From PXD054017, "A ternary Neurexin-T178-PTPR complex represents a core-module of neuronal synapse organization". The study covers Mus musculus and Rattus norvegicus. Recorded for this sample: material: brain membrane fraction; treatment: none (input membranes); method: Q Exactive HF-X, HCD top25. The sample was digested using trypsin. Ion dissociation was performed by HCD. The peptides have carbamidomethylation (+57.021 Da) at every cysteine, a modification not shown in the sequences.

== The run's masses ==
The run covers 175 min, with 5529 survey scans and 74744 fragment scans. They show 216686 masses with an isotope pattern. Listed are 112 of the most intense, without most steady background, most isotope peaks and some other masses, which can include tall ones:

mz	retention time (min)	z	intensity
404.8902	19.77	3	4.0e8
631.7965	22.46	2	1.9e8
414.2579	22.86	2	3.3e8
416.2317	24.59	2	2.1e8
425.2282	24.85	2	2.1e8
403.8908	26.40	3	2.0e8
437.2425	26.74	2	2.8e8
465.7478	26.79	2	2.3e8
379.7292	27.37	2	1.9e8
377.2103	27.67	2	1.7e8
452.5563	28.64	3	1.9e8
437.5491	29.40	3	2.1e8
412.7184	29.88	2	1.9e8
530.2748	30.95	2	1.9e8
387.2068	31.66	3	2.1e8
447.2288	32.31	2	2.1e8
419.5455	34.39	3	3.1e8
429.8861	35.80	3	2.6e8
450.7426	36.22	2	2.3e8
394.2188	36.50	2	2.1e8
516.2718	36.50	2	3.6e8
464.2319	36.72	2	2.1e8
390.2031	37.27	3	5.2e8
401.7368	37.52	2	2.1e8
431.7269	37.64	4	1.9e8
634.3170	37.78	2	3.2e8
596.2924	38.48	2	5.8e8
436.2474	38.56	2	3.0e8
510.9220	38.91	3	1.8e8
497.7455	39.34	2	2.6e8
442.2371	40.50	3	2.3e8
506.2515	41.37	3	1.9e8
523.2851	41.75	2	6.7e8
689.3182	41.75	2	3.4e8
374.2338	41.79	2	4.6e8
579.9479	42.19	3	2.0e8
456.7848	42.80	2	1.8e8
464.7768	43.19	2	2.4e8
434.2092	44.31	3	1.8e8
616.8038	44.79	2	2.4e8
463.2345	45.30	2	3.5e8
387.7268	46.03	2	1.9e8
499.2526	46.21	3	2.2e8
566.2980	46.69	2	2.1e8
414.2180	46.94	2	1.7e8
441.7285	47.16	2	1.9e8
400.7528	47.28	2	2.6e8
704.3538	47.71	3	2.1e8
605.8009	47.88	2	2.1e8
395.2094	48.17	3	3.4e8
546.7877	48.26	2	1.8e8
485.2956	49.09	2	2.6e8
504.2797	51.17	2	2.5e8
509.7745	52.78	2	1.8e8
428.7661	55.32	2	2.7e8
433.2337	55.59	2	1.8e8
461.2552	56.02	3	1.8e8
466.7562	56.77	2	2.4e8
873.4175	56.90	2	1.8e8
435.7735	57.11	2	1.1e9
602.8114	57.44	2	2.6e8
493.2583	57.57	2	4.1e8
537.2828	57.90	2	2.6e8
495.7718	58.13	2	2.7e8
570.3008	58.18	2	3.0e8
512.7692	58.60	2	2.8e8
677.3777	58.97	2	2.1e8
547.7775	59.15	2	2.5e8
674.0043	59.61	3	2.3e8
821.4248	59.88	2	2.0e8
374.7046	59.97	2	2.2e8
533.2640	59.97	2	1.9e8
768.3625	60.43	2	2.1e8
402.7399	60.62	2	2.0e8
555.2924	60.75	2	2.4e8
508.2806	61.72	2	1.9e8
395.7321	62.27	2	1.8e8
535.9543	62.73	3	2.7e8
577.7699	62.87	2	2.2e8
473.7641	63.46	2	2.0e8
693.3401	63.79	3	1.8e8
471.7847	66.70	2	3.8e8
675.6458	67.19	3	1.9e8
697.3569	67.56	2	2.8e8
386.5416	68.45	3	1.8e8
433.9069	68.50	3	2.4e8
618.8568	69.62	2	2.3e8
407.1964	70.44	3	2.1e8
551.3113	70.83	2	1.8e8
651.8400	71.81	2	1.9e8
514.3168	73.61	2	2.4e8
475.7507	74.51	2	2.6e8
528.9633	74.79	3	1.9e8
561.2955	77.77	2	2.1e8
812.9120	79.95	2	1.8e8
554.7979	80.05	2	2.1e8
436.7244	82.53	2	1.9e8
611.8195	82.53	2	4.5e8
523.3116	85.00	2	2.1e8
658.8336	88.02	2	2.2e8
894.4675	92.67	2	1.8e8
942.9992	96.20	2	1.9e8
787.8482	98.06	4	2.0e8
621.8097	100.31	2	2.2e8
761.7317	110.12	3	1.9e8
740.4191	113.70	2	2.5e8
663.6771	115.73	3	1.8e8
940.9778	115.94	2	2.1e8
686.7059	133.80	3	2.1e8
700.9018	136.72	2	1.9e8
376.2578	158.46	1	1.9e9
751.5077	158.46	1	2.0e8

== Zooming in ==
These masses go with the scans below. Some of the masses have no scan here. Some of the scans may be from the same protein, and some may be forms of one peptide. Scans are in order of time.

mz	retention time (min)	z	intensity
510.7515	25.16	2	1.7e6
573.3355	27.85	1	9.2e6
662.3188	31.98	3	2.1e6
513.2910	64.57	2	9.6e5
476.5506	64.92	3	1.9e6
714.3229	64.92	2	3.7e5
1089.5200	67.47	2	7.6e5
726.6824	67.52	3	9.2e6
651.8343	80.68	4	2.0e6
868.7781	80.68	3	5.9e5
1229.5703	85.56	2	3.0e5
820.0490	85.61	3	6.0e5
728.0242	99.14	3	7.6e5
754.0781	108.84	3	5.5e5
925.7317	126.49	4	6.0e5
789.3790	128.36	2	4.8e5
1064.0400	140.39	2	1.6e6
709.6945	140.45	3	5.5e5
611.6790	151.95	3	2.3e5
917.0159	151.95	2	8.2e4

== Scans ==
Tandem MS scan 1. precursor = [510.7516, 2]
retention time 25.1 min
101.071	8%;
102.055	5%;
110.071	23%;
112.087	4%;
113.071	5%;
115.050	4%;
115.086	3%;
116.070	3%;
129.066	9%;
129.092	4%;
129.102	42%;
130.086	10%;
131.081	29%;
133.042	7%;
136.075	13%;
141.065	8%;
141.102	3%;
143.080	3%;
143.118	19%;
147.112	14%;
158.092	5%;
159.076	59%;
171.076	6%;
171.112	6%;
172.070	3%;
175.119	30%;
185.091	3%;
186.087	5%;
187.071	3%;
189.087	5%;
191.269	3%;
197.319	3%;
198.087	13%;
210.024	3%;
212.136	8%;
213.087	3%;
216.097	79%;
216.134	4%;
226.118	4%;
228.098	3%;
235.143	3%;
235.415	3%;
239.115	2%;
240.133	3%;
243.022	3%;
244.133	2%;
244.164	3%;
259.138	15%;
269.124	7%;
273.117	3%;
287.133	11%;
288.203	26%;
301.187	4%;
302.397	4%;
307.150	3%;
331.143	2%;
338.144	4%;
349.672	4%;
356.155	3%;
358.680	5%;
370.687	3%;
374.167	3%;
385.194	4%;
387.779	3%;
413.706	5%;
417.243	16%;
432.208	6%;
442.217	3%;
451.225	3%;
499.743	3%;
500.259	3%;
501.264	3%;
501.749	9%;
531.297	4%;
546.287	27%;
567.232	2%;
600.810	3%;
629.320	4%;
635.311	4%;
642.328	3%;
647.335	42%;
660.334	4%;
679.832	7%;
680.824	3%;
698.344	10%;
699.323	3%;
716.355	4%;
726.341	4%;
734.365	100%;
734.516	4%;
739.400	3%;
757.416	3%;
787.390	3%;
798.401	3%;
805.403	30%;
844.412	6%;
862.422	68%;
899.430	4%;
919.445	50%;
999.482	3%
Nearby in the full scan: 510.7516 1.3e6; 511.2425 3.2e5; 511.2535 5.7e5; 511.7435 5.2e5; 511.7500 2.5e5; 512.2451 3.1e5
Match: TGGASTEELR (0.99)
From: VPS10 domain-containing receptor SorCS3 (Sorcs3, Q8VI51)
Assignments:
m/z 734.365: y6
m/z 216.097: b3
m/z 862.422: y8
m/z 159.076: b2
m/z 919.445: y9
m/z 647.335: y5
m/z 175.119: y1
m/z 805.403: y7
m/z 131.081: a2
m/z 546.287: y4
m/z 288.203: y2
m/z 417.243: y3
m/z 259.138: a4
m/z 198.087: b3-H2O
m/z 287.133: b4
m/z 501.749: p-H2O^2+
m/z 129.066: internal GA
m/z 101.071: internal GA-CO
m/z 141.065: b2-H2O
m/z 269.124: b4-H2O
m/z 171.076: internal ST-H2O
m/z 844.412: y8-H2O
m/z 186.087: internal GGA
m/z 102.055: immonium E
m/z 358.680: y6-H2O^2+
m/z 189.087: internal ST
m/z 158.092: y1-NH3
m/z 112.087: immonium R-NH3
m/z 716.355: y6-H2O
m/z 115.050: internal GG
m/z 629.320: y5-H2O
m/z 451.225: y9-H2O^2+
m/z 787.390: y7-H2O
m/z 374.167: b5
m/z 273.117: internal GGAS
m/z 356.155: b5-H2O

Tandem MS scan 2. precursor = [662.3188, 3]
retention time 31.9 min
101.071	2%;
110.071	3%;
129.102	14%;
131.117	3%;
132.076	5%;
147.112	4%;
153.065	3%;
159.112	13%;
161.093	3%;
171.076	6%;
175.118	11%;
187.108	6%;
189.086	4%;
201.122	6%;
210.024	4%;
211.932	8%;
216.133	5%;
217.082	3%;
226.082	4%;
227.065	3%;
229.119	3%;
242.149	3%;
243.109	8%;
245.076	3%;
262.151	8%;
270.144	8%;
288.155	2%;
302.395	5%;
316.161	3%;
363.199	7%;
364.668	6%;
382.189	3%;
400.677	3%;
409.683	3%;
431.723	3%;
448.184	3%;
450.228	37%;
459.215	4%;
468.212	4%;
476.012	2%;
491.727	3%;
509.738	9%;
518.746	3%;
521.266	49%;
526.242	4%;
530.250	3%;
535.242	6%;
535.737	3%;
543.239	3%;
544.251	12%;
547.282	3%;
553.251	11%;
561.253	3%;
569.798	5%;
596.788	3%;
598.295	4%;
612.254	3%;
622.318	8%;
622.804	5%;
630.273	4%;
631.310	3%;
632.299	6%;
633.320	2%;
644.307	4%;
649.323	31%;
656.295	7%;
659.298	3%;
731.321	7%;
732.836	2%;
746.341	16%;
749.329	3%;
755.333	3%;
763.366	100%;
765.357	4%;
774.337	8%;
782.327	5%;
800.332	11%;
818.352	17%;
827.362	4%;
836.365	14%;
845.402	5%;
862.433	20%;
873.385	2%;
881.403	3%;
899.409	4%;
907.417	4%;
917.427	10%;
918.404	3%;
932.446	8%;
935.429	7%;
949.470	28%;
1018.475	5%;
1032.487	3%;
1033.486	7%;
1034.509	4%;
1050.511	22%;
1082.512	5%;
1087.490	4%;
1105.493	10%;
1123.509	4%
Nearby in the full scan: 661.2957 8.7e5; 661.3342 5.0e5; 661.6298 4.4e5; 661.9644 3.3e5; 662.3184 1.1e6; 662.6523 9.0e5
Match: EDSKTSTSVTSVNQASTSR (0.99)
From: Gamma-aminobutyric acid type B receptor subunit 2 (Gabbr2, Q80T41)
Assignments:
m/z 763.366: y7
m/z 521.266: y5
m/z 450.228: y4
m/z 649.323: y6
m/z 949.470: y9
m/z 1050.511: y10
m/z 862.433: y8
m/z 818.352: b8-H2O
m/z 746.341: y7-NH3
m/z 836.365: b8
m/z 159.112: internal SV-CO
m/z 175.118: y1
m/z 553.251: b11-H2O^2+
m/z 1105.493: b11-H2O
m/z 917.427: b9-H2O
m/z 509.738: b10-H2O^2+
m/z 262.151: y2
m/z 270.144: internal TSV-H2O
m/z 243.109: internal NQ
m/z 932.446: y9-NH3
m/z 935.429: b9
m/z 1033.486: y10-NH3
m/z 731.321: b7-H2O
m/z 363.199: y3
m/z 187.108: internal SV
m/z 171.076: internal TS-H2O
m/z 632.299: y6-NH3
m/z 201.122: internal VT
m/z 216.133: internal SK
m/z 1018.475: b10-H2O
m/z 845.402: y8-NH3
m/z 468.212: b9^2+
m/z 459.215: b9-H2O^2+
m/z 1123.509: b11
m/z 189.086: internal TS
m/z 630.273: b6-H2O
m/z 316.161: y6-H2O^2+
m/z 518.746: b10^2+
m/z 431.723: y8^2+
m/z 631.310: y6-H2O
m/z 245.076: b2
m/z 918.404: b9-NH3
m/z 561.253: b5
m/z 161.093: internal TS-CO
m/z 1032.487: y10-H2O
m/z 749.329: b7
m/z 382.189: y7^2+
m/z 227.065: b2-H2O
m/z 409.683: b8-H2O^2+
m/z 217.082: a2
m/z 543.239: b5-H2O
m/z 101.071: immonium Q
m/z 732.836: b14^2+
m/z 288.155: internal TSV

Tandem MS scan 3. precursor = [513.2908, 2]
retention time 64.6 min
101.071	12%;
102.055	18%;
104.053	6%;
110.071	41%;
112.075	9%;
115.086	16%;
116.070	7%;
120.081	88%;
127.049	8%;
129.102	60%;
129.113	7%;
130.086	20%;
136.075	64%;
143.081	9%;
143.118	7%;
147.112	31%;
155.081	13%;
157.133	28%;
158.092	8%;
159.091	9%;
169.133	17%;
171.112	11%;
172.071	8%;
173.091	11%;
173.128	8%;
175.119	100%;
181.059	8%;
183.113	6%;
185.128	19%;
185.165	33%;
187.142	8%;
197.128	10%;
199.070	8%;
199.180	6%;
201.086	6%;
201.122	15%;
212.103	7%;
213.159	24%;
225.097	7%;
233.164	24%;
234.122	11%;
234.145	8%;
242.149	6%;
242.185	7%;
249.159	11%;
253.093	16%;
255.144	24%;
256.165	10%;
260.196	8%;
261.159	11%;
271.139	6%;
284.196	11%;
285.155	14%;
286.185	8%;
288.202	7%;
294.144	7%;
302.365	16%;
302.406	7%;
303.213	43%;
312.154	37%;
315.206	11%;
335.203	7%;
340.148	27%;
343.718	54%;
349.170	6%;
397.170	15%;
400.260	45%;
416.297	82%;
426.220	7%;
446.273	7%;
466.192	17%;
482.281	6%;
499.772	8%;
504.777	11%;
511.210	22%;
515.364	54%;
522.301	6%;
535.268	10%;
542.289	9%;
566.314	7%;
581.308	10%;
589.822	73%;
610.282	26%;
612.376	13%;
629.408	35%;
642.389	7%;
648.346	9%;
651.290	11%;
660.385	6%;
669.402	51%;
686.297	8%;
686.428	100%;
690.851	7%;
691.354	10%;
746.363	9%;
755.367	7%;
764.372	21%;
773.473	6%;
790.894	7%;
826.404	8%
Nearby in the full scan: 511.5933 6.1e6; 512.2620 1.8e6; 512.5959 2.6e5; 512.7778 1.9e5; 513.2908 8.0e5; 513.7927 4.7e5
Match: [-17.0265]-QDIGNVIKR (0.99)
From: VPS10 domain-containing receptor SorCS3 (Sorcs3, Q8VI51)
Assignments:
m/z 175.119: y1
m/z 686.428: y6
m/z 416.297: y3
m/z 343.718: y6^2+
m/z 515.364: y4
m/z 669.402: y6-NH3
m/z 400.260: y7^2+
m/z 303.213: y2
m/z 312.154: a3
m/z 629.408: y5
m/z 185.165: internal VI-CO
m/z 340.148: b3
m/z 610.282: b6
m/z 213.159: internal VI
m/z 511.210: b5
m/z 397.170: b4
m/z 285.155: internal IGN
m/z 612.376: y5-NH3
m/z 101.071: immonium Q
m/z 315.206: y5^2+
m/z 171.112: internal IG
m/z 504.777: p-NH3^2+
m/z 158.092: y1-NH3
m/z 199.070: a2
m/z 172.071: internal GN
m/z 286.185: y2-NH3
m/z 242.185: internal IK
m/z 143.118: internal IG-CO
m/z 335.203: y6-NH3^2+
m/z 129.113: immonium R
m/z 271.139: internal GNV

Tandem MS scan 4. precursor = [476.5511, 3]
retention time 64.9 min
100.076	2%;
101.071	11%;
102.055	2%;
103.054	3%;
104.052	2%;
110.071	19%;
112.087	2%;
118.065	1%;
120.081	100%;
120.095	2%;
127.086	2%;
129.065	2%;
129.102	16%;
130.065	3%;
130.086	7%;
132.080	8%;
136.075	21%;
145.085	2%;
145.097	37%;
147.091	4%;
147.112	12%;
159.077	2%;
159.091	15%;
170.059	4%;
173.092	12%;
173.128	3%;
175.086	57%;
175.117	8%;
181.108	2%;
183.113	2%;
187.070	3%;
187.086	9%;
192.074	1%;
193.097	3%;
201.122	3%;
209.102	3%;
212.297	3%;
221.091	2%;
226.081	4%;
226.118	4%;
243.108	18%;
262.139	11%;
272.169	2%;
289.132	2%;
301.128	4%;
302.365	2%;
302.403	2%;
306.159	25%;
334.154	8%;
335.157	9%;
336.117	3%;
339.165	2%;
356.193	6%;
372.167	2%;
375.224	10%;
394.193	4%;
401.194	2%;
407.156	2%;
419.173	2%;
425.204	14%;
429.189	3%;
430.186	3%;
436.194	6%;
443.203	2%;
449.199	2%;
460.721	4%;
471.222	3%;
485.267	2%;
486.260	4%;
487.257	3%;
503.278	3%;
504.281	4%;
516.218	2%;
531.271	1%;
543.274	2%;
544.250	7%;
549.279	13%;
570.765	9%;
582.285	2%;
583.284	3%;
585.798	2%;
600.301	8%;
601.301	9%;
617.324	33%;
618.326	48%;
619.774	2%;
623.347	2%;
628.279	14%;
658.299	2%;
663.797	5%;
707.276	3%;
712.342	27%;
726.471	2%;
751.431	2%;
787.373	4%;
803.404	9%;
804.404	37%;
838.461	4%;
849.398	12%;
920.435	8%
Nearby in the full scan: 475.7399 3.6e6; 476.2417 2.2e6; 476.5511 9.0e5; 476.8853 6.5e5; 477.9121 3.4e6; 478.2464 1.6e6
Match: TADGYAHYLTCR (0.99)
From: VPS10 domain-containing receptor SorCS3 (Sorcs3, Q8VI51)
Assignments:
m/z 145.097: a2
m/z 712.342: y5
m/z 136.075: immonium Y
m/z 110.071: immonium H
m/z 628.279: y10^2+
m/z 425.204: y6^2+
m/z 549.279: y4
m/z 173.092: b2
m/z 849.398: y6
m/z 570.765: y9^2+
m/z 175.117: y1
m/z 920.435: y7
m/z 436.194: y3
m/z 663.797: y11^2+
m/z 460.721: y7^2+
m/z 336.117: internal DGY
m/z 429.189: internal GYAH
m/z 619.774: y10-NH3^2+
m/z 419.173: y3-NH3
m/z 407.156: internal ADGY
m/z 112.087: immonium R-NH3
m/z 372.167: internal YAH
m/z 531.271: y4-H2O

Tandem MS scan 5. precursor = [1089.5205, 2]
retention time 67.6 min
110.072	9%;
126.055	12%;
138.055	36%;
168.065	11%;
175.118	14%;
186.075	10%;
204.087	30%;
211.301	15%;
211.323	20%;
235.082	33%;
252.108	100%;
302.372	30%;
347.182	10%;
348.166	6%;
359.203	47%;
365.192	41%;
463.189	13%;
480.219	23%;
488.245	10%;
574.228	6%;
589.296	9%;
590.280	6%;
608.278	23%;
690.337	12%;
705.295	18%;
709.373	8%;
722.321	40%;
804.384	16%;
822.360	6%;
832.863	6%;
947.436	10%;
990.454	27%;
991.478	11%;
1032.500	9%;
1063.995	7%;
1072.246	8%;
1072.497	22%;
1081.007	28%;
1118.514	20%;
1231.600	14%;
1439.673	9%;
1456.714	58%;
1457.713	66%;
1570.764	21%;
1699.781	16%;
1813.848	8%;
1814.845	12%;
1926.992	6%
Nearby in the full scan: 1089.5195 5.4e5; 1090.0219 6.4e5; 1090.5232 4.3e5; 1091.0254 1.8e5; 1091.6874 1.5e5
Match: NHLDQNPQLQWNTTEPSR (0.99)
From: Gamma-aminobutyric acid type B receptor subunit 2 (Gabbr2, Q80T41)
Assignments:
m/z 252.108: b2
m/z 1457.713: y12 isotope
m/z 1456.714: y12
m/z 359.203: y3
m/z 365.192: b3
m/z 722.321: b6
m/z 235.082: b2-NH3
m/z 1081.007: p-NH3^2+
m/z 990.454: y8
m/z 608.278: b5
m/z 480.219: b4
m/z 1570.764: y13
m/z 1118.514: y9
m/z 705.295: b6-NH3
m/z 804.384: y7
m/z 175.118: y1
m/z 1231.600: y10
m/z 463.189: b4-NH3
m/z 1814.845: y15 isotope
m/z 690.337: y6
m/z 347.182: b3-H2O
m/z 488.245: y4
m/z 947.436: b8
m/z 589.296: y5
m/z 110.072: immonium H
m/z 1439.673: y12-NH3
m/z 1032.500: y17^2+
m/z 1813.848: y15
m/z 348.166: b3-NH3

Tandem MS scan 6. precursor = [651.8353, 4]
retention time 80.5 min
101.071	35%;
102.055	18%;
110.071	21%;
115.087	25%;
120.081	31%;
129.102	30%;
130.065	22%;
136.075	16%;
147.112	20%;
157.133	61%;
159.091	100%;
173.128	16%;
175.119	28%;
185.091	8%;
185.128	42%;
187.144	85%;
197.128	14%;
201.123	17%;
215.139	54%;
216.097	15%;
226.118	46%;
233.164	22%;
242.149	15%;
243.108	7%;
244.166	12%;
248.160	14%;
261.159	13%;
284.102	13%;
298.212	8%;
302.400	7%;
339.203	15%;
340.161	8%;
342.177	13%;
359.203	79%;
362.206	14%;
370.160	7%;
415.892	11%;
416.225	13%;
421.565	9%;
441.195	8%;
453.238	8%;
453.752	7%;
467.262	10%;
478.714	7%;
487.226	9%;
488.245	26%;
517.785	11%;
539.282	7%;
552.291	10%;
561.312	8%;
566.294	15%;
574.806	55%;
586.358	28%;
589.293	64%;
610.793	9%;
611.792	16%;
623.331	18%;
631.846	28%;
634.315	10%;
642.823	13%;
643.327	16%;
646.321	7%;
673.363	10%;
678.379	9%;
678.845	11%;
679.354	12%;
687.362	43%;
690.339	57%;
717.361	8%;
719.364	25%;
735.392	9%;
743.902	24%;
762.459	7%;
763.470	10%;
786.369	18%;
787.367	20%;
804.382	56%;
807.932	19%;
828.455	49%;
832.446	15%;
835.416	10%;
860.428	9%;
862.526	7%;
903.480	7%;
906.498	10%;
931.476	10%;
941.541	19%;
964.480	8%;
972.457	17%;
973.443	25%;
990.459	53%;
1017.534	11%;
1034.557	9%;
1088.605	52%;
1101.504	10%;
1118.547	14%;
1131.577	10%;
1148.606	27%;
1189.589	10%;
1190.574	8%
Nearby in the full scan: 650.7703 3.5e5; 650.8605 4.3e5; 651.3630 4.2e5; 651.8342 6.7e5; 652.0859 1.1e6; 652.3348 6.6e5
Relative to scan 5, this peptide measures about 426.29 Da heavier. Recurring here: scan 5's y1, y3, y4, y5, y6, y7 and y8. Shifted by that mass: that scan's b4 to 906.498 (b8 here), b5 to 1034.557 (b9 here), b6 to 1148.606 (b10 here).
Match: AILKN[+0.9840]HLDQNPQLQWNTTEPSR (0.85); AILKNHLDQ[+0.9840]NPQLQWNTTEPSR (0.05)
The fragments leave the site open.
From: Gamma-aminobutyric acid type B receptor subunit 2 (Gabbr2, Q80T41)
Assignments for the leading candidate:
m/z 159.091: immonium W
m/z 359.203: y3
m/z 589.293: y5
m/z 157.133: a2
m/z 690.339: y6
m/z 804.382: y7
m/z 574.806: b10^2+
m/z 990.459: y8
m/z 226.118: internal PQ
m/z 687.362: b12^2+
m/z 185.128: b2
m/z 101.071: immonium Q
m/z 175.119: y1
m/z 1148.606: b10
m/z 488.245: y4
m/z 973.443: y8-NH3
m/z 743.902: b13^2+
m/z 110.071: immonium H
m/z 787.367: y7-NH3
m/z 807.932: b14^2+
m/z 786.369: y7-H2O
m/z 623.331: b11^2+
m/z 102.055: immonium E
m/z 972.457: y8-H2O
m/z 339.203: internal PQL
m/z 216.097: internal NT
m/z 566.294: b10-NH3^2+
m/z 242.149: internal QL
m/z 342.177: y3-NH3
m/z 416.225: b11^3+ isotope
m/z 679.354: b12-NH3^2+ isotope
m/z 517.785: b9^2+
m/z 678.845: b12-NH3^2+
m/z 1017.534: b9-NH3
m/z 415.892: b11^3+
m/z 1131.577: b10-NH3
m/z 467.262: internal PQLQ
m/z 906.498: b8
m/z 1101.504: y9-NH3
m/z 735.392: b13-NH3^2+
m/z 487.226: y8-NH3^2+
m/z 1034.557: b9
m/z 340.161: internal QNP
m/z 185.091: internal PS
m/z 453.238: internal NPQL
m/z 298.212: b3
m/z 243.108: internal QN
m/z 453.752: b8^2+

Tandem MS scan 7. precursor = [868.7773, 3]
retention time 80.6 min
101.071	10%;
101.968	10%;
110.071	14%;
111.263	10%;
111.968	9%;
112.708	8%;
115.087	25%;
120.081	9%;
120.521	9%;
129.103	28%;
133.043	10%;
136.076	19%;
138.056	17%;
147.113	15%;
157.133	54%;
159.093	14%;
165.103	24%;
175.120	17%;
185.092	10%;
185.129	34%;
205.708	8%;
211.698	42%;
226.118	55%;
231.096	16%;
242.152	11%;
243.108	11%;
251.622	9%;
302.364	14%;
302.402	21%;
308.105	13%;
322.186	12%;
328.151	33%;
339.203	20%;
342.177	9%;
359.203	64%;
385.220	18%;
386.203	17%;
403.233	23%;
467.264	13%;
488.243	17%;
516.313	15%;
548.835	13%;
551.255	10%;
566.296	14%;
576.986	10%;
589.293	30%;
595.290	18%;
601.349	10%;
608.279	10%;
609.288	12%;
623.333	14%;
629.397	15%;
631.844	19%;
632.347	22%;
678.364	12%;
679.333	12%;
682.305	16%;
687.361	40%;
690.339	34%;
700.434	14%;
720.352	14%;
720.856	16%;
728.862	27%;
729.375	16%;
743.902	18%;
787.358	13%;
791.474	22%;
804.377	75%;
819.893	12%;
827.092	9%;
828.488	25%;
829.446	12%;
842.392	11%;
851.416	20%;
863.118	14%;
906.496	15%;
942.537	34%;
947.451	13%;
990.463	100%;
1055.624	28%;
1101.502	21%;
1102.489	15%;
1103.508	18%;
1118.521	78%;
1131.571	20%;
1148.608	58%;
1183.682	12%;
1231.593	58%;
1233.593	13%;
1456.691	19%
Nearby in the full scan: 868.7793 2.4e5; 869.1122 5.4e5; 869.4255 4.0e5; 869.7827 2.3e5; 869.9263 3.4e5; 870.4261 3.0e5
The same neutral mass as scan 6, in a different charge state and at about the same time. The peaks in common include that scan's b13^2+, y1, y3, y4, y5, y6, y7 and y8.
Match: AILKN[+0.9840]HLDQNPQLQWNTTEPSR (0.85)
From: Gamma-aminobutyric acid type B receptor subunit 2 (Gabbr2, Q80T41)
Assignments:
m/z 990.463: y8
m/z 1118.521: y9
m/z 804.377: y7
m/z 359.203: y3
m/z 1231.593: y10
m/z 1148.608: b10
m/z 226.118: internal PQ
m/z 157.133: a2
m/z 687.361: b12^2+
m/z 690.339: y6
m/z 185.129: b2
m/z 328.151: internal TEP
m/z 589.293: y5
m/z 728.862: y12^2+
m/z 791.474: b7
m/z 1101.502: y9-NH3
m/z 339.203: internal PQL
m/z 1131.571: b10-NH3
m/z 743.902: b13^2+
m/z 1103.508: y9-NH3 2nd isotope
m/z 488.243: y4
m/z 175.120: y1
m/z 720.856: y12-NH3^2+ isotope
m/z 231.096: internal TE
m/z 729.375: y12^2+ isotope
m/z 1102.489: y9-NH3 isotope
m/z 906.496: b8
m/z 720.352: y12-NH3^2+
m/z 110.071: immonium H
m/z 566.296: b10-NH3^2+
m/z 159.093: immonium W
m/z 623.333: b11^2+
m/z 787.358: y7-NH3
m/z 467.264: internal PQLQ
m/z 678.364: b12-H2O^2+
m/z 242.152: internal QL
m/z 243.108: internal QN
m/z 101.071: immonium Q
m/z 551.255: y9-NH3^2+
m/z 185.092: internal PS
m/z 342.177: y3-NH3

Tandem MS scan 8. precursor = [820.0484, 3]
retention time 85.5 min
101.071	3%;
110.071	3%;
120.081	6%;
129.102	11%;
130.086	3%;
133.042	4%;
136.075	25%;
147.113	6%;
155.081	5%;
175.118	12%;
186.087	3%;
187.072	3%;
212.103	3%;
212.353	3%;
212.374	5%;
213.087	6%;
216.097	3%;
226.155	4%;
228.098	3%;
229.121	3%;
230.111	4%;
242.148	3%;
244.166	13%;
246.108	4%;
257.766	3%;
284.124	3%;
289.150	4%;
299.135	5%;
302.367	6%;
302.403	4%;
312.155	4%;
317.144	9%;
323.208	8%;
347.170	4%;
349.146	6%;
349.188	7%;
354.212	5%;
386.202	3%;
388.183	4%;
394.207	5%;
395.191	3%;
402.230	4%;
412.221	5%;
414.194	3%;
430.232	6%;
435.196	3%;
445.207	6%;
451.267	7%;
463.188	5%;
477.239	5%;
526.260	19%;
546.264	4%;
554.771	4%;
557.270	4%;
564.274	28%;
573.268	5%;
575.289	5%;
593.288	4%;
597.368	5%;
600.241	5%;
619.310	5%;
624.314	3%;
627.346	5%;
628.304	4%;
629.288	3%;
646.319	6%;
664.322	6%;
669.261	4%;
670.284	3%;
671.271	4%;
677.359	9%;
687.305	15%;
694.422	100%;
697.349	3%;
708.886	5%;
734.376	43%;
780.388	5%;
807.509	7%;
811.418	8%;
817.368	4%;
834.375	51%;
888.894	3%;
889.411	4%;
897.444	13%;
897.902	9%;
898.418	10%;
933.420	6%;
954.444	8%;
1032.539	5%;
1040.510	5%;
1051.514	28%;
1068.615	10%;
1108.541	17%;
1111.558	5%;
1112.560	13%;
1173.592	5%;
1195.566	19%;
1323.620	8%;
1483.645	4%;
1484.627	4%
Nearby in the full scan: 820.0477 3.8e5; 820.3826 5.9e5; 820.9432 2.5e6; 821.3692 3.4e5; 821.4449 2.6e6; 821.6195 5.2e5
Match: STGALYAPDVCGASGPGYGISQSSR (0.99)
From: Clasp2 protein (Clasp2, B9EJA4)
Assignments:
m/z 734.376: y7
m/z 564.274: y5
m/z 1051.514: y10
m/z 136.075: immonium Y
m/z 526.260: y10^2+
m/z 1195.566: y12
m/z 1108.541: y11
m/z 897.444: y8
m/z 175.118: y1
m/z 898.418: y18^2+ isotope
m/z 677.359: y6
m/z 897.902: y18^2+
m/z 317.144: b4
m/z 1323.620: y14
m/z 349.188: y3
m/z 664.322: b7
m/z 213.087: internal PD
m/z 933.420: y19^2+
m/z 430.232: b5
m/z 646.319: b7-H2O
m/z 412.221: b5-H2O
m/z 575.289: b6-H2O
m/z 600.241: internal PDVCGA
m/z 155.081: internal GP
m/z 299.135: b4-H2O
m/z 477.239: y4
m/z 402.230: a5
m/z 546.264: y5-H2O
m/z 312.155: internal PDV
m/z 889.411: y18-H2O^2+ isotope
m/z 289.150: a4
m/z 554.771: y11^2+
m/z 246.108: b3
m/z 1483.645: y15
m/z 1484.627: y15 isotope
m/z 133.042: immonium C(cam)
m/z 230.111: internal TGA
m/z 593.288: b6
m/z 101.071: immonium Q
m/z 888.894: y18-H2O^2+
m/z 284.124: internal APD
m/z 242.148: internal GAL
m/z 216.097: internal SQ
m/z 228.098: b3-H2O
m/z 212.103: internal GPG
m/z 386.202: internal GISQ

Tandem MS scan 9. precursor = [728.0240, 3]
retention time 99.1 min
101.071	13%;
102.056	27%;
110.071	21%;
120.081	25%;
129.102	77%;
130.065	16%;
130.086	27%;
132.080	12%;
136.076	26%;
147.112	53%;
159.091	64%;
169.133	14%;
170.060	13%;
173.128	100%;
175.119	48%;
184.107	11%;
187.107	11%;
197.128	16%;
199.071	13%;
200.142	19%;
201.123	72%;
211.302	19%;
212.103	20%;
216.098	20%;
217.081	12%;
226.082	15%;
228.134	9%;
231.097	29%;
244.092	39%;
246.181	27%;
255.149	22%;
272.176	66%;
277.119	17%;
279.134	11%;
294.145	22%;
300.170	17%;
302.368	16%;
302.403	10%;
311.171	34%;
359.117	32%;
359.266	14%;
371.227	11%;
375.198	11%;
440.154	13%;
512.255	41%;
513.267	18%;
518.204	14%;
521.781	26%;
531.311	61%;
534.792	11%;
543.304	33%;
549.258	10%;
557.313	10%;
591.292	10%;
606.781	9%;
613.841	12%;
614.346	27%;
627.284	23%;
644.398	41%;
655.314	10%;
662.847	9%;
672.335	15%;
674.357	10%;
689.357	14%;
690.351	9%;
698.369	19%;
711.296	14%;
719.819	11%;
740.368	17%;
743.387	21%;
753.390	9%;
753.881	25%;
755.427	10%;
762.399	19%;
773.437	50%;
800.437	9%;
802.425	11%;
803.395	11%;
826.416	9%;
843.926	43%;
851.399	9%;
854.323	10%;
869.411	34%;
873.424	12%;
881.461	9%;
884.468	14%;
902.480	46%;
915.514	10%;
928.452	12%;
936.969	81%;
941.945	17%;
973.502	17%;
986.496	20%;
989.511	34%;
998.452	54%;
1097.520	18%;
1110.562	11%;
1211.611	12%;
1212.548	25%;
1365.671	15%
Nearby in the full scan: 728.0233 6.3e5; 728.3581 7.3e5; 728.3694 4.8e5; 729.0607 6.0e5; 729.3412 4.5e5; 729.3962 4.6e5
Match: unassigned

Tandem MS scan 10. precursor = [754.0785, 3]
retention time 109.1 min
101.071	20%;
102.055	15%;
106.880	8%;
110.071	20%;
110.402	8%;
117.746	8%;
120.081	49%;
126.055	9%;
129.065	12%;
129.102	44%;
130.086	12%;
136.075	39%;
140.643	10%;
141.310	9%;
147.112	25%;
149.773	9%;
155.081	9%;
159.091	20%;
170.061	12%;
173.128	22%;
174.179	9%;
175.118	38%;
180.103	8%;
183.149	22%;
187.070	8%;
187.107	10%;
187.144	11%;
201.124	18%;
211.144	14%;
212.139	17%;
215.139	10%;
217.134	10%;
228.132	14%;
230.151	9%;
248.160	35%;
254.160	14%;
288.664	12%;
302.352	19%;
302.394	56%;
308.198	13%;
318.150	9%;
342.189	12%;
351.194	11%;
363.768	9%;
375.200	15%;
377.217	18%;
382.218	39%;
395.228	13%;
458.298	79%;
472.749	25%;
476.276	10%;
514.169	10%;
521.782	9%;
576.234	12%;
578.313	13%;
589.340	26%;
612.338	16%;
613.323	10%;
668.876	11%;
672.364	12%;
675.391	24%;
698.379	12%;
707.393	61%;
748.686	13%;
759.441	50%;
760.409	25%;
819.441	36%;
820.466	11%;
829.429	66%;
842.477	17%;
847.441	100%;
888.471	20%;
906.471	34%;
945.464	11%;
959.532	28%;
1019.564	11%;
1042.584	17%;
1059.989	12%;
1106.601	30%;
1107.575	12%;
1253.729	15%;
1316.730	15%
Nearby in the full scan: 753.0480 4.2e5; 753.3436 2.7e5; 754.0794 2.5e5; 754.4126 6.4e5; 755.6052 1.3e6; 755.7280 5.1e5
Match: GAPRPPPSSPPLSIM[+15.9949]GLMPLTK (0.99)
From: Gamma-aminobutyric acid type B receptor subunit 2 (Gabbr2, Q80T41)
Assignments:
m/z 847.441: b9
m/z 458.298: y4
m/z 829.429: b9-H2O
m/z 707.393: y13^2+
m/z 759.441: y7
m/z 129.102: y1-H2O
m/z 382.218: b4
m/z 819.441: a9
m/z 248.160: y2
m/z 906.471: y8
m/z 1106.601: y10
m/z 589.340: y5
m/z 472.749: b10^2+
m/z 147.112: y1
m/z 760.409: b8
m/z 675.391: y13-CH4SO^2+
m/z 173.128: internal LS-CO
m/z 183.149: internal PL-CO
m/z 101.071: a2
m/z 888.471: y8-H2O
m/z 201.124: internal LS
m/z 1042.584: y10-CH4SO
m/z 842.477: y8-CH4SO
m/z 1316.730: y12
m/z 254.160: internal PR
m/z 211.144: internal PL
m/z 308.198: internal PPL
m/z 395.228: internal SPPL
m/z 342.189: internal LMP
m/z 129.065: b2
m/z 130.086: y1-NH3
m/z 288.664: b6^2+
m/z 668.876: b14-H2O^2+
m/z 1019.564: y9
m/z 187.144: internal LT-CO
m/z 215.139: internal LT
m/z 230.151: y2-H2O
m/z 318.150: internal IM[+15.9949]G

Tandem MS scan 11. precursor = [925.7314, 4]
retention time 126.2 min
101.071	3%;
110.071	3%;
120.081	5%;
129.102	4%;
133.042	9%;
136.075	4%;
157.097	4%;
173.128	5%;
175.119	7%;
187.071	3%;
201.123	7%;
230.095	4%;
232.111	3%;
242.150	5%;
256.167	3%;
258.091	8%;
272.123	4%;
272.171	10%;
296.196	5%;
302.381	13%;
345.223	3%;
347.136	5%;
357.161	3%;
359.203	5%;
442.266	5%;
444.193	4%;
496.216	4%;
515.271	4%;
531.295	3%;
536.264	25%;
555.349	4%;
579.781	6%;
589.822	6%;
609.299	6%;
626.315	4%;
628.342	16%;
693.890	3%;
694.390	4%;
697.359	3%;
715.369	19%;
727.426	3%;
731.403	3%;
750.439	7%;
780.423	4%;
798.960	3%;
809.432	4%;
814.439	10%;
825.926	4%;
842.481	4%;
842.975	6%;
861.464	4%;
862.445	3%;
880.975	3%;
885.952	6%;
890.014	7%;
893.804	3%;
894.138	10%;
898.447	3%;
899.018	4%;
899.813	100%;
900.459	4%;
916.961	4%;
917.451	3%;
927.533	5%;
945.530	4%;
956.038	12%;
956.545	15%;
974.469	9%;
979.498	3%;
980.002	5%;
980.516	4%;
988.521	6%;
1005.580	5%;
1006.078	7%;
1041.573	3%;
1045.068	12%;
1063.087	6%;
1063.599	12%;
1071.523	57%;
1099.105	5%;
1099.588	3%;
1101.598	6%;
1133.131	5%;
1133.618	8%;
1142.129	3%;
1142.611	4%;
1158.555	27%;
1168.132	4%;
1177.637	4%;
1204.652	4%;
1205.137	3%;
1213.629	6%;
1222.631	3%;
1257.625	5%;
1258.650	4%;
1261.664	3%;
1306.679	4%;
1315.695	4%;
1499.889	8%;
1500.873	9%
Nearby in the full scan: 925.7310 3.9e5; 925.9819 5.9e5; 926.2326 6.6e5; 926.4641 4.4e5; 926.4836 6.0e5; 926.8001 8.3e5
Match: LSLQLPILHHAYLPSIGGVDASCVSPCVSPTASPR (0.99)
From: Gamma-aminobutyric acid type B receptor subunit 2 (Gabbr2, Q80T41)
Assignments:
m/z 1071.523: y10
m/z 1158.555: y11
m/z 536.264: y10^2+
m/z 715.369: y7
m/z 628.342: y6
m/z 956.545: b18^2+ isotope
m/z 1063.599: b20^2+ isotope
m/z 956.038: b18^2+
m/z 272.171: y2
m/z 814.439: y8
m/z 1500.873: b13 isotope
m/z 133.042: immonium C(cam)
m/z 974.469: y9
m/z 1499.889: b13
m/z 1133.618: b22-NH3^2+
m/z 258.091: internal PC
m/z 750.439: b13^2+
m/z 175.119: y1
m/z 201.123: b2
m/z 890.014: b16-H2O^2+
m/z 1006.078: b19^2+ isotope
m/z 842.975: b15^2+ isotope
m/z 579.781: y11^2+
m/z 1063.087: b20^2+
m/z 1213.629: b23-NH3^2+
m/z 1257.625: y12
m/z 927.533: b17^2+
m/z 442.266: b4
m/z 296.196: b3-H2O
m/z 242.150: internal LQ
m/z 347.136: internal SCV
m/z 359.203: y3
m/z 1133.131: b22-H2O^2+
m/z 173.128: a2
m/z 1005.580: b19^2+
m/z 129.102: internal GV-CO
m/z 842.481: b15^2+
m/z 272.123: internal GVD
m/z 899.018: b16^2+
m/z 230.095: internal PC-CO
m/z 136.075: immonium Y
m/z 444.193: internal CVSP
m/z 157.097: internal GV
m/z 555.349: b5
m/z 694.390: b12^2+ isotope
m/z 1306.679: b25-NH3^2+
m/z 1142.129: b22^2+
m/z 187.071: internal DA
m/z 101.071: immonium Q
m/z 110.071: immonium H
m/z 697.359: y7-H2O
m/z 531.295: y5
m/z 357.161: internal PCV
m/z 798.960: b14^2+
m/z 693.890: b12^2+

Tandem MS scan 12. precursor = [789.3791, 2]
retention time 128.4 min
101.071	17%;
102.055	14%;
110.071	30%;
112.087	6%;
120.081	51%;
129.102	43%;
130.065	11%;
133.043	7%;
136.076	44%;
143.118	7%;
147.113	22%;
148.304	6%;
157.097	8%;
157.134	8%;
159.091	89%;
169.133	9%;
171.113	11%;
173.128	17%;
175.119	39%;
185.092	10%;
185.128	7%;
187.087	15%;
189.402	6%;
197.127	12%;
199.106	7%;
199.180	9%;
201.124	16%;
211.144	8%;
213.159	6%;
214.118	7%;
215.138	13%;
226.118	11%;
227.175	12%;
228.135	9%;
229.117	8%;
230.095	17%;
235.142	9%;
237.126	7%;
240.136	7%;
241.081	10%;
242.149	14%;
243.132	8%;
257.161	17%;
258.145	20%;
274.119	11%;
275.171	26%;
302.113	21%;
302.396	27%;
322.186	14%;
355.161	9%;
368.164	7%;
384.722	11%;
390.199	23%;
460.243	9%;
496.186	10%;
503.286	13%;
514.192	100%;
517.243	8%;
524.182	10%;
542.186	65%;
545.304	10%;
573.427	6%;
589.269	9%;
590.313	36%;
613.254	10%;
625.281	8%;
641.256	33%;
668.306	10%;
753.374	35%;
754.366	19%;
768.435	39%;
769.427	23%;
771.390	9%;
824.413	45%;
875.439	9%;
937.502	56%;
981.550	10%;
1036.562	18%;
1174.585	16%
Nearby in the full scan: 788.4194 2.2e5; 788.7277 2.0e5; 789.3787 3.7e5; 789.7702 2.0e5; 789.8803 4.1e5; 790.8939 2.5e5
Match: [-17.0265]-QEDWVLAYSLDQK (0.99)
From: VPS10 domain-containing receptor SorCS3 (Sorcs3, Q8VI51)
Assignments:
m/z 514.192: a4
m/z 159.091: immonium W
m/z 542.186: b4
m/z 937.502: y8
m/z 824.413: y7
m/z 136.076: immonium Y
m/z 129.102: y1-H2O
m/z 590.313: y5
m/z 753.374: y6
m/z 641.256: b5
m/z 275.171: y2
m/z 390.199: y3
m/z 147.113: y1
m/z 258.145: y2-NH3
m/z 754.366: y6 isotope
m/z 1036.562: y9
m/z 101.071: immonium Q
m/z 257.161: y2-H2O
m/z 102.055: immonium E
m/z 503.286: y4
m/z 524.182: b4-H2O
m/z 241.081: b2
m/z 613.254: a5
m/z 460.243: y8-H2O^2+

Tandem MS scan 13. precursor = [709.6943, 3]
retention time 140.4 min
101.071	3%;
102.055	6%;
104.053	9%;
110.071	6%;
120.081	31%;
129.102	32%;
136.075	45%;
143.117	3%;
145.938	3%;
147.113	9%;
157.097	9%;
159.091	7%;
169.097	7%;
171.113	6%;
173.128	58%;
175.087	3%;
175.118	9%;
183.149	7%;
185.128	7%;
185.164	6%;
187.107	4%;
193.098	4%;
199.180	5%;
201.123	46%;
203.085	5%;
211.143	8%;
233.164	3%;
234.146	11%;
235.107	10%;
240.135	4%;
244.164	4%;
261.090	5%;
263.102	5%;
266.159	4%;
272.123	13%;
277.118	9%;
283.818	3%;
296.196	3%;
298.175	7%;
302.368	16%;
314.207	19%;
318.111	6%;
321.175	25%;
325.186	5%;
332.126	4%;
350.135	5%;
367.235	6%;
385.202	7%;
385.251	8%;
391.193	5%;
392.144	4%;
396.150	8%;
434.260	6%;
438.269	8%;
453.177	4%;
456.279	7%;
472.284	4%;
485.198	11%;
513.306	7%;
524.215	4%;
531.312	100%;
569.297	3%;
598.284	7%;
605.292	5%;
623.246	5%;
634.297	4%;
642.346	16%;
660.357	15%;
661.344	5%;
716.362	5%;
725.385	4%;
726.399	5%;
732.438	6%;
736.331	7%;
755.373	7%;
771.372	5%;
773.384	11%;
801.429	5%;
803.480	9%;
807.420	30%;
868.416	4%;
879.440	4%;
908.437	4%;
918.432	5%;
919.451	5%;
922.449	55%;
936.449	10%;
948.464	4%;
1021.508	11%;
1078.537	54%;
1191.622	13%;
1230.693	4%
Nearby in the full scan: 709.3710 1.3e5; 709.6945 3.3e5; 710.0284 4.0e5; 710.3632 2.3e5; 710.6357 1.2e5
Match: SLLAAMEGYIGVDFEPLSSK (0.99)
From: Gamma-aminobutyric acid type B receptor subunit 2 (Gabbr2, Q80T41)
Assignments:
m/z 531.312: y5
m/z 173.128: a2
m/z 922.449: y8
m/z 1078.537: y10
m/z 201.123: b2
m/z 136.075: immonium Y
m/z 129.102: y1-H2O
m/z 120.081: immonium F
m/z 807.420: y7
m/z 321.175: y3
m/z 314.207: b3
m/z 642.346: y6-H2O
m/z 660.357: y6
m/z 1191.622: y11
m/z 272.123: internal GVD
m/z 1021.508: y9
m/z 773.384: b8
m/z 234.146: y2
m/z 235.107: internal DF-CO
m/z 936.449: b9
m/z 157.097: internal GV
m/z 147.113: y1
m/z 104.053: immonium M
m/z 277.118: internal FE
m/z 438.269: b5-H2O
m/z 211.143: internal PL
m/z 513.306: y5-H2O
m/z 385.202: internal IGVD
m/z 183.149: internal PL-CO
m/z 298.175: internal PLS
m/z 185.128: internal LA
m/z 755.373: b8-H2O
m/z 456.279: b5
m/z 102.055: immonium E
m/z 367.235: b4-H2O
m/z 171.113: internal IG
m/z 434.260: y4
m/z 318.111: internal MEG
m/z 918.432: b9-H2O
m/z 716.362: b7
m/z 261.090: internal ME
m/z 350.135: internal EGY
m/z 263.102: internal DF
m/z 391.193: internal GYIG
m/z 919.451: b9-H2O isotope
m/z 203.085: internal AM
m/z 605.292: y17^3+
m/z 266.159: y5^2+
m/z 332.126: internal AME
m/z 392.144: internal DFE
m/z 143.117: internal IG-CO
m/z 296.196: b3-H2O
m/z 175.087: internal AM-CO

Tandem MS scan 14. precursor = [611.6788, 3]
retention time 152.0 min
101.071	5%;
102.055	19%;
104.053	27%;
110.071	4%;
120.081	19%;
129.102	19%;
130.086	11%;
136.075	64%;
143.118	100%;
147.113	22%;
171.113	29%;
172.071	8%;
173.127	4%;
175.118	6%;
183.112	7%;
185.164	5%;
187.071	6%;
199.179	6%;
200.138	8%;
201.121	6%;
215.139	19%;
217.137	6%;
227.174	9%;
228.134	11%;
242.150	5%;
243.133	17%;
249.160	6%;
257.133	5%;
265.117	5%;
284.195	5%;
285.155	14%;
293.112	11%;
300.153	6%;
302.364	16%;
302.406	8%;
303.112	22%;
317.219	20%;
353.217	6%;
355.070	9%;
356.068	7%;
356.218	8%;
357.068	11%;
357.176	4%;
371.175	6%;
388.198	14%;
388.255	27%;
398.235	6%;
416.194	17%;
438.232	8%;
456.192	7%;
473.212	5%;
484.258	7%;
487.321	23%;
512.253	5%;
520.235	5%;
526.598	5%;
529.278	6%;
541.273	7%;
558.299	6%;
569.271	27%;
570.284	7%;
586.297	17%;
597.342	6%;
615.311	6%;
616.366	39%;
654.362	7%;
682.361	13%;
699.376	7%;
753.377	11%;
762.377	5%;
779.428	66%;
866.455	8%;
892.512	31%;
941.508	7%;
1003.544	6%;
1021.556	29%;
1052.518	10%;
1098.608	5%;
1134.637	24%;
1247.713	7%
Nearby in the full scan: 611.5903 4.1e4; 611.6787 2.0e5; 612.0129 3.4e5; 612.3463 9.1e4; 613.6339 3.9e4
Match: GLMGNIIIELYEVAGIK (0.99)
From: VPS10 domain-containing receptor SorCS3 (Sorcs3, Q8VI51)
Assignments:
m/z 143.118: a2
m/z 779.428: y7
m/z 136.075: immonium Y
m/z 616.366: y6
m/z 892.512: y8
m/z 1021.556: y9
m/z 171.113: b2
m/z 388.255: y4
m/z 569.271: b6-NH3
m/z 104.053: immonium M
m/z 1134.637: y10
m/z 487.321: y5
m/z 147.113: y1
m/z 303.112: internal MGN
m/z 317.219: y3
m/z 102.055: immonium E
m/z 129.102: y1-H2O
m/z 215.139: internal IE-CO
m/z 416.194: internal LMGN
m/z 586.297: b6
m/z 243.133: internal IE
m/z 285.155: internal GNI
m/z 682.361: b7-NH3
m/z 293.112: internal YE
m/z 130.086: y1-NH3
m/z 228.134: internal NI
m/z 227.174: internal II
m/z 200.138: internal NI-CO
m/z 356.218: internal IIE
m/z 172.071: internal GN
m/z 456.192: b5-NH3
m/z 570.284: b6-NH3 isotope
m/z 941.508: b9
m/z 1247.713: y11
m/z 699.376: b7
m/z 199.179: internal II-CO
m/z 300.153: internal EVA
m/z 1003.544: y9-H2O
m/z 398.235: internal GNII
m/z 558.299: a6
m/z 473.212: b5
m/z 265.117: internal YE-CO
m/z 242.150: internal AGI
m/z 357.176: internal EVAG

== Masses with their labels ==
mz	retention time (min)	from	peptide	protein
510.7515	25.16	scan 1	TGGASTEELR	Sorcs3
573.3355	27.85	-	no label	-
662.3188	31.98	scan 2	EDSKTSTSVTSVNQASTSR	Gabbr2
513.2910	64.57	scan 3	[-17.0265]-QDIGNVIKR	Sorcs3
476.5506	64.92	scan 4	TADGYAHYLTCR	Sorcs3
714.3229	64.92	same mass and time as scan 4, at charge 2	TADGYAHYLTCR	Sorcs3
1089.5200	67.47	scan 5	NHLDQNPQLQWNTTEPSR	Gabbr2
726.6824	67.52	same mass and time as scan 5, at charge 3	NHLDQNPQLQWNTTEPSR	Gabbr2
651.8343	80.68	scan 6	AILKN[+0.9840]HLDQNPQLQWNTTEPSR (site uncertain)	Gabbr2
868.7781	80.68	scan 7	AILKN[+0.9840]HLDQNPQLQWNTTEPSR	Gabbr2
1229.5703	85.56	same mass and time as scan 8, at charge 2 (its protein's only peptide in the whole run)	STGALYAPDVCGASGPGYGISQSSR	Clasp2 (rests on one peptide)
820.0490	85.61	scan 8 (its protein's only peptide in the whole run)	STGALYAPDVCGASGPGYGISQSSR	Clasp2 (rests on one peptide)
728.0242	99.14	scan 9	no label	-
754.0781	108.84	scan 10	GAPRPPPSSPPLSIM[+15.9949]GLMPLTK	Gabbr2
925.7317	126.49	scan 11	LSLQLPILHHAYLPSIGGVDASCVSPCVSPTASPR	Gabbr2
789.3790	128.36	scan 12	[-17.0265]-QEDWVLAYSLDQK	Sorcs3
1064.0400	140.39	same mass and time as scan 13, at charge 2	SLLAAMEGYIGVDFEPLSSK	Gabbr2
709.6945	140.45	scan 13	SLLAAMEGYIGVDFEPLSSK	Gabbr2
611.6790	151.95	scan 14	GLMGNIIIELYEVAGIK	Sorcs3
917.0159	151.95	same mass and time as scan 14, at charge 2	GLMGNIIIELYEVAGIK	Sorcs3

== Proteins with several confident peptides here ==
- Scans 1, 3, 4, 12 and 14: 5 peptides of VPS10 domain-containing receptor SorCS3 (Sorcs3, Q8VI51). These scans cover residues 170-179, 303-315, 358-369, 480-496 and 1020-1028 of its 1219 residues.
- Scans 2, 5, 6, 7, 10, 11 and 13: 6 peptides of Gamma-aminobutyric acid type B receptor subunit 2 (Gabbr2, Q80T41). These scans cover residues 44-65, 305-324, 768-786, 851-872 and 891-925 of its 940 residues.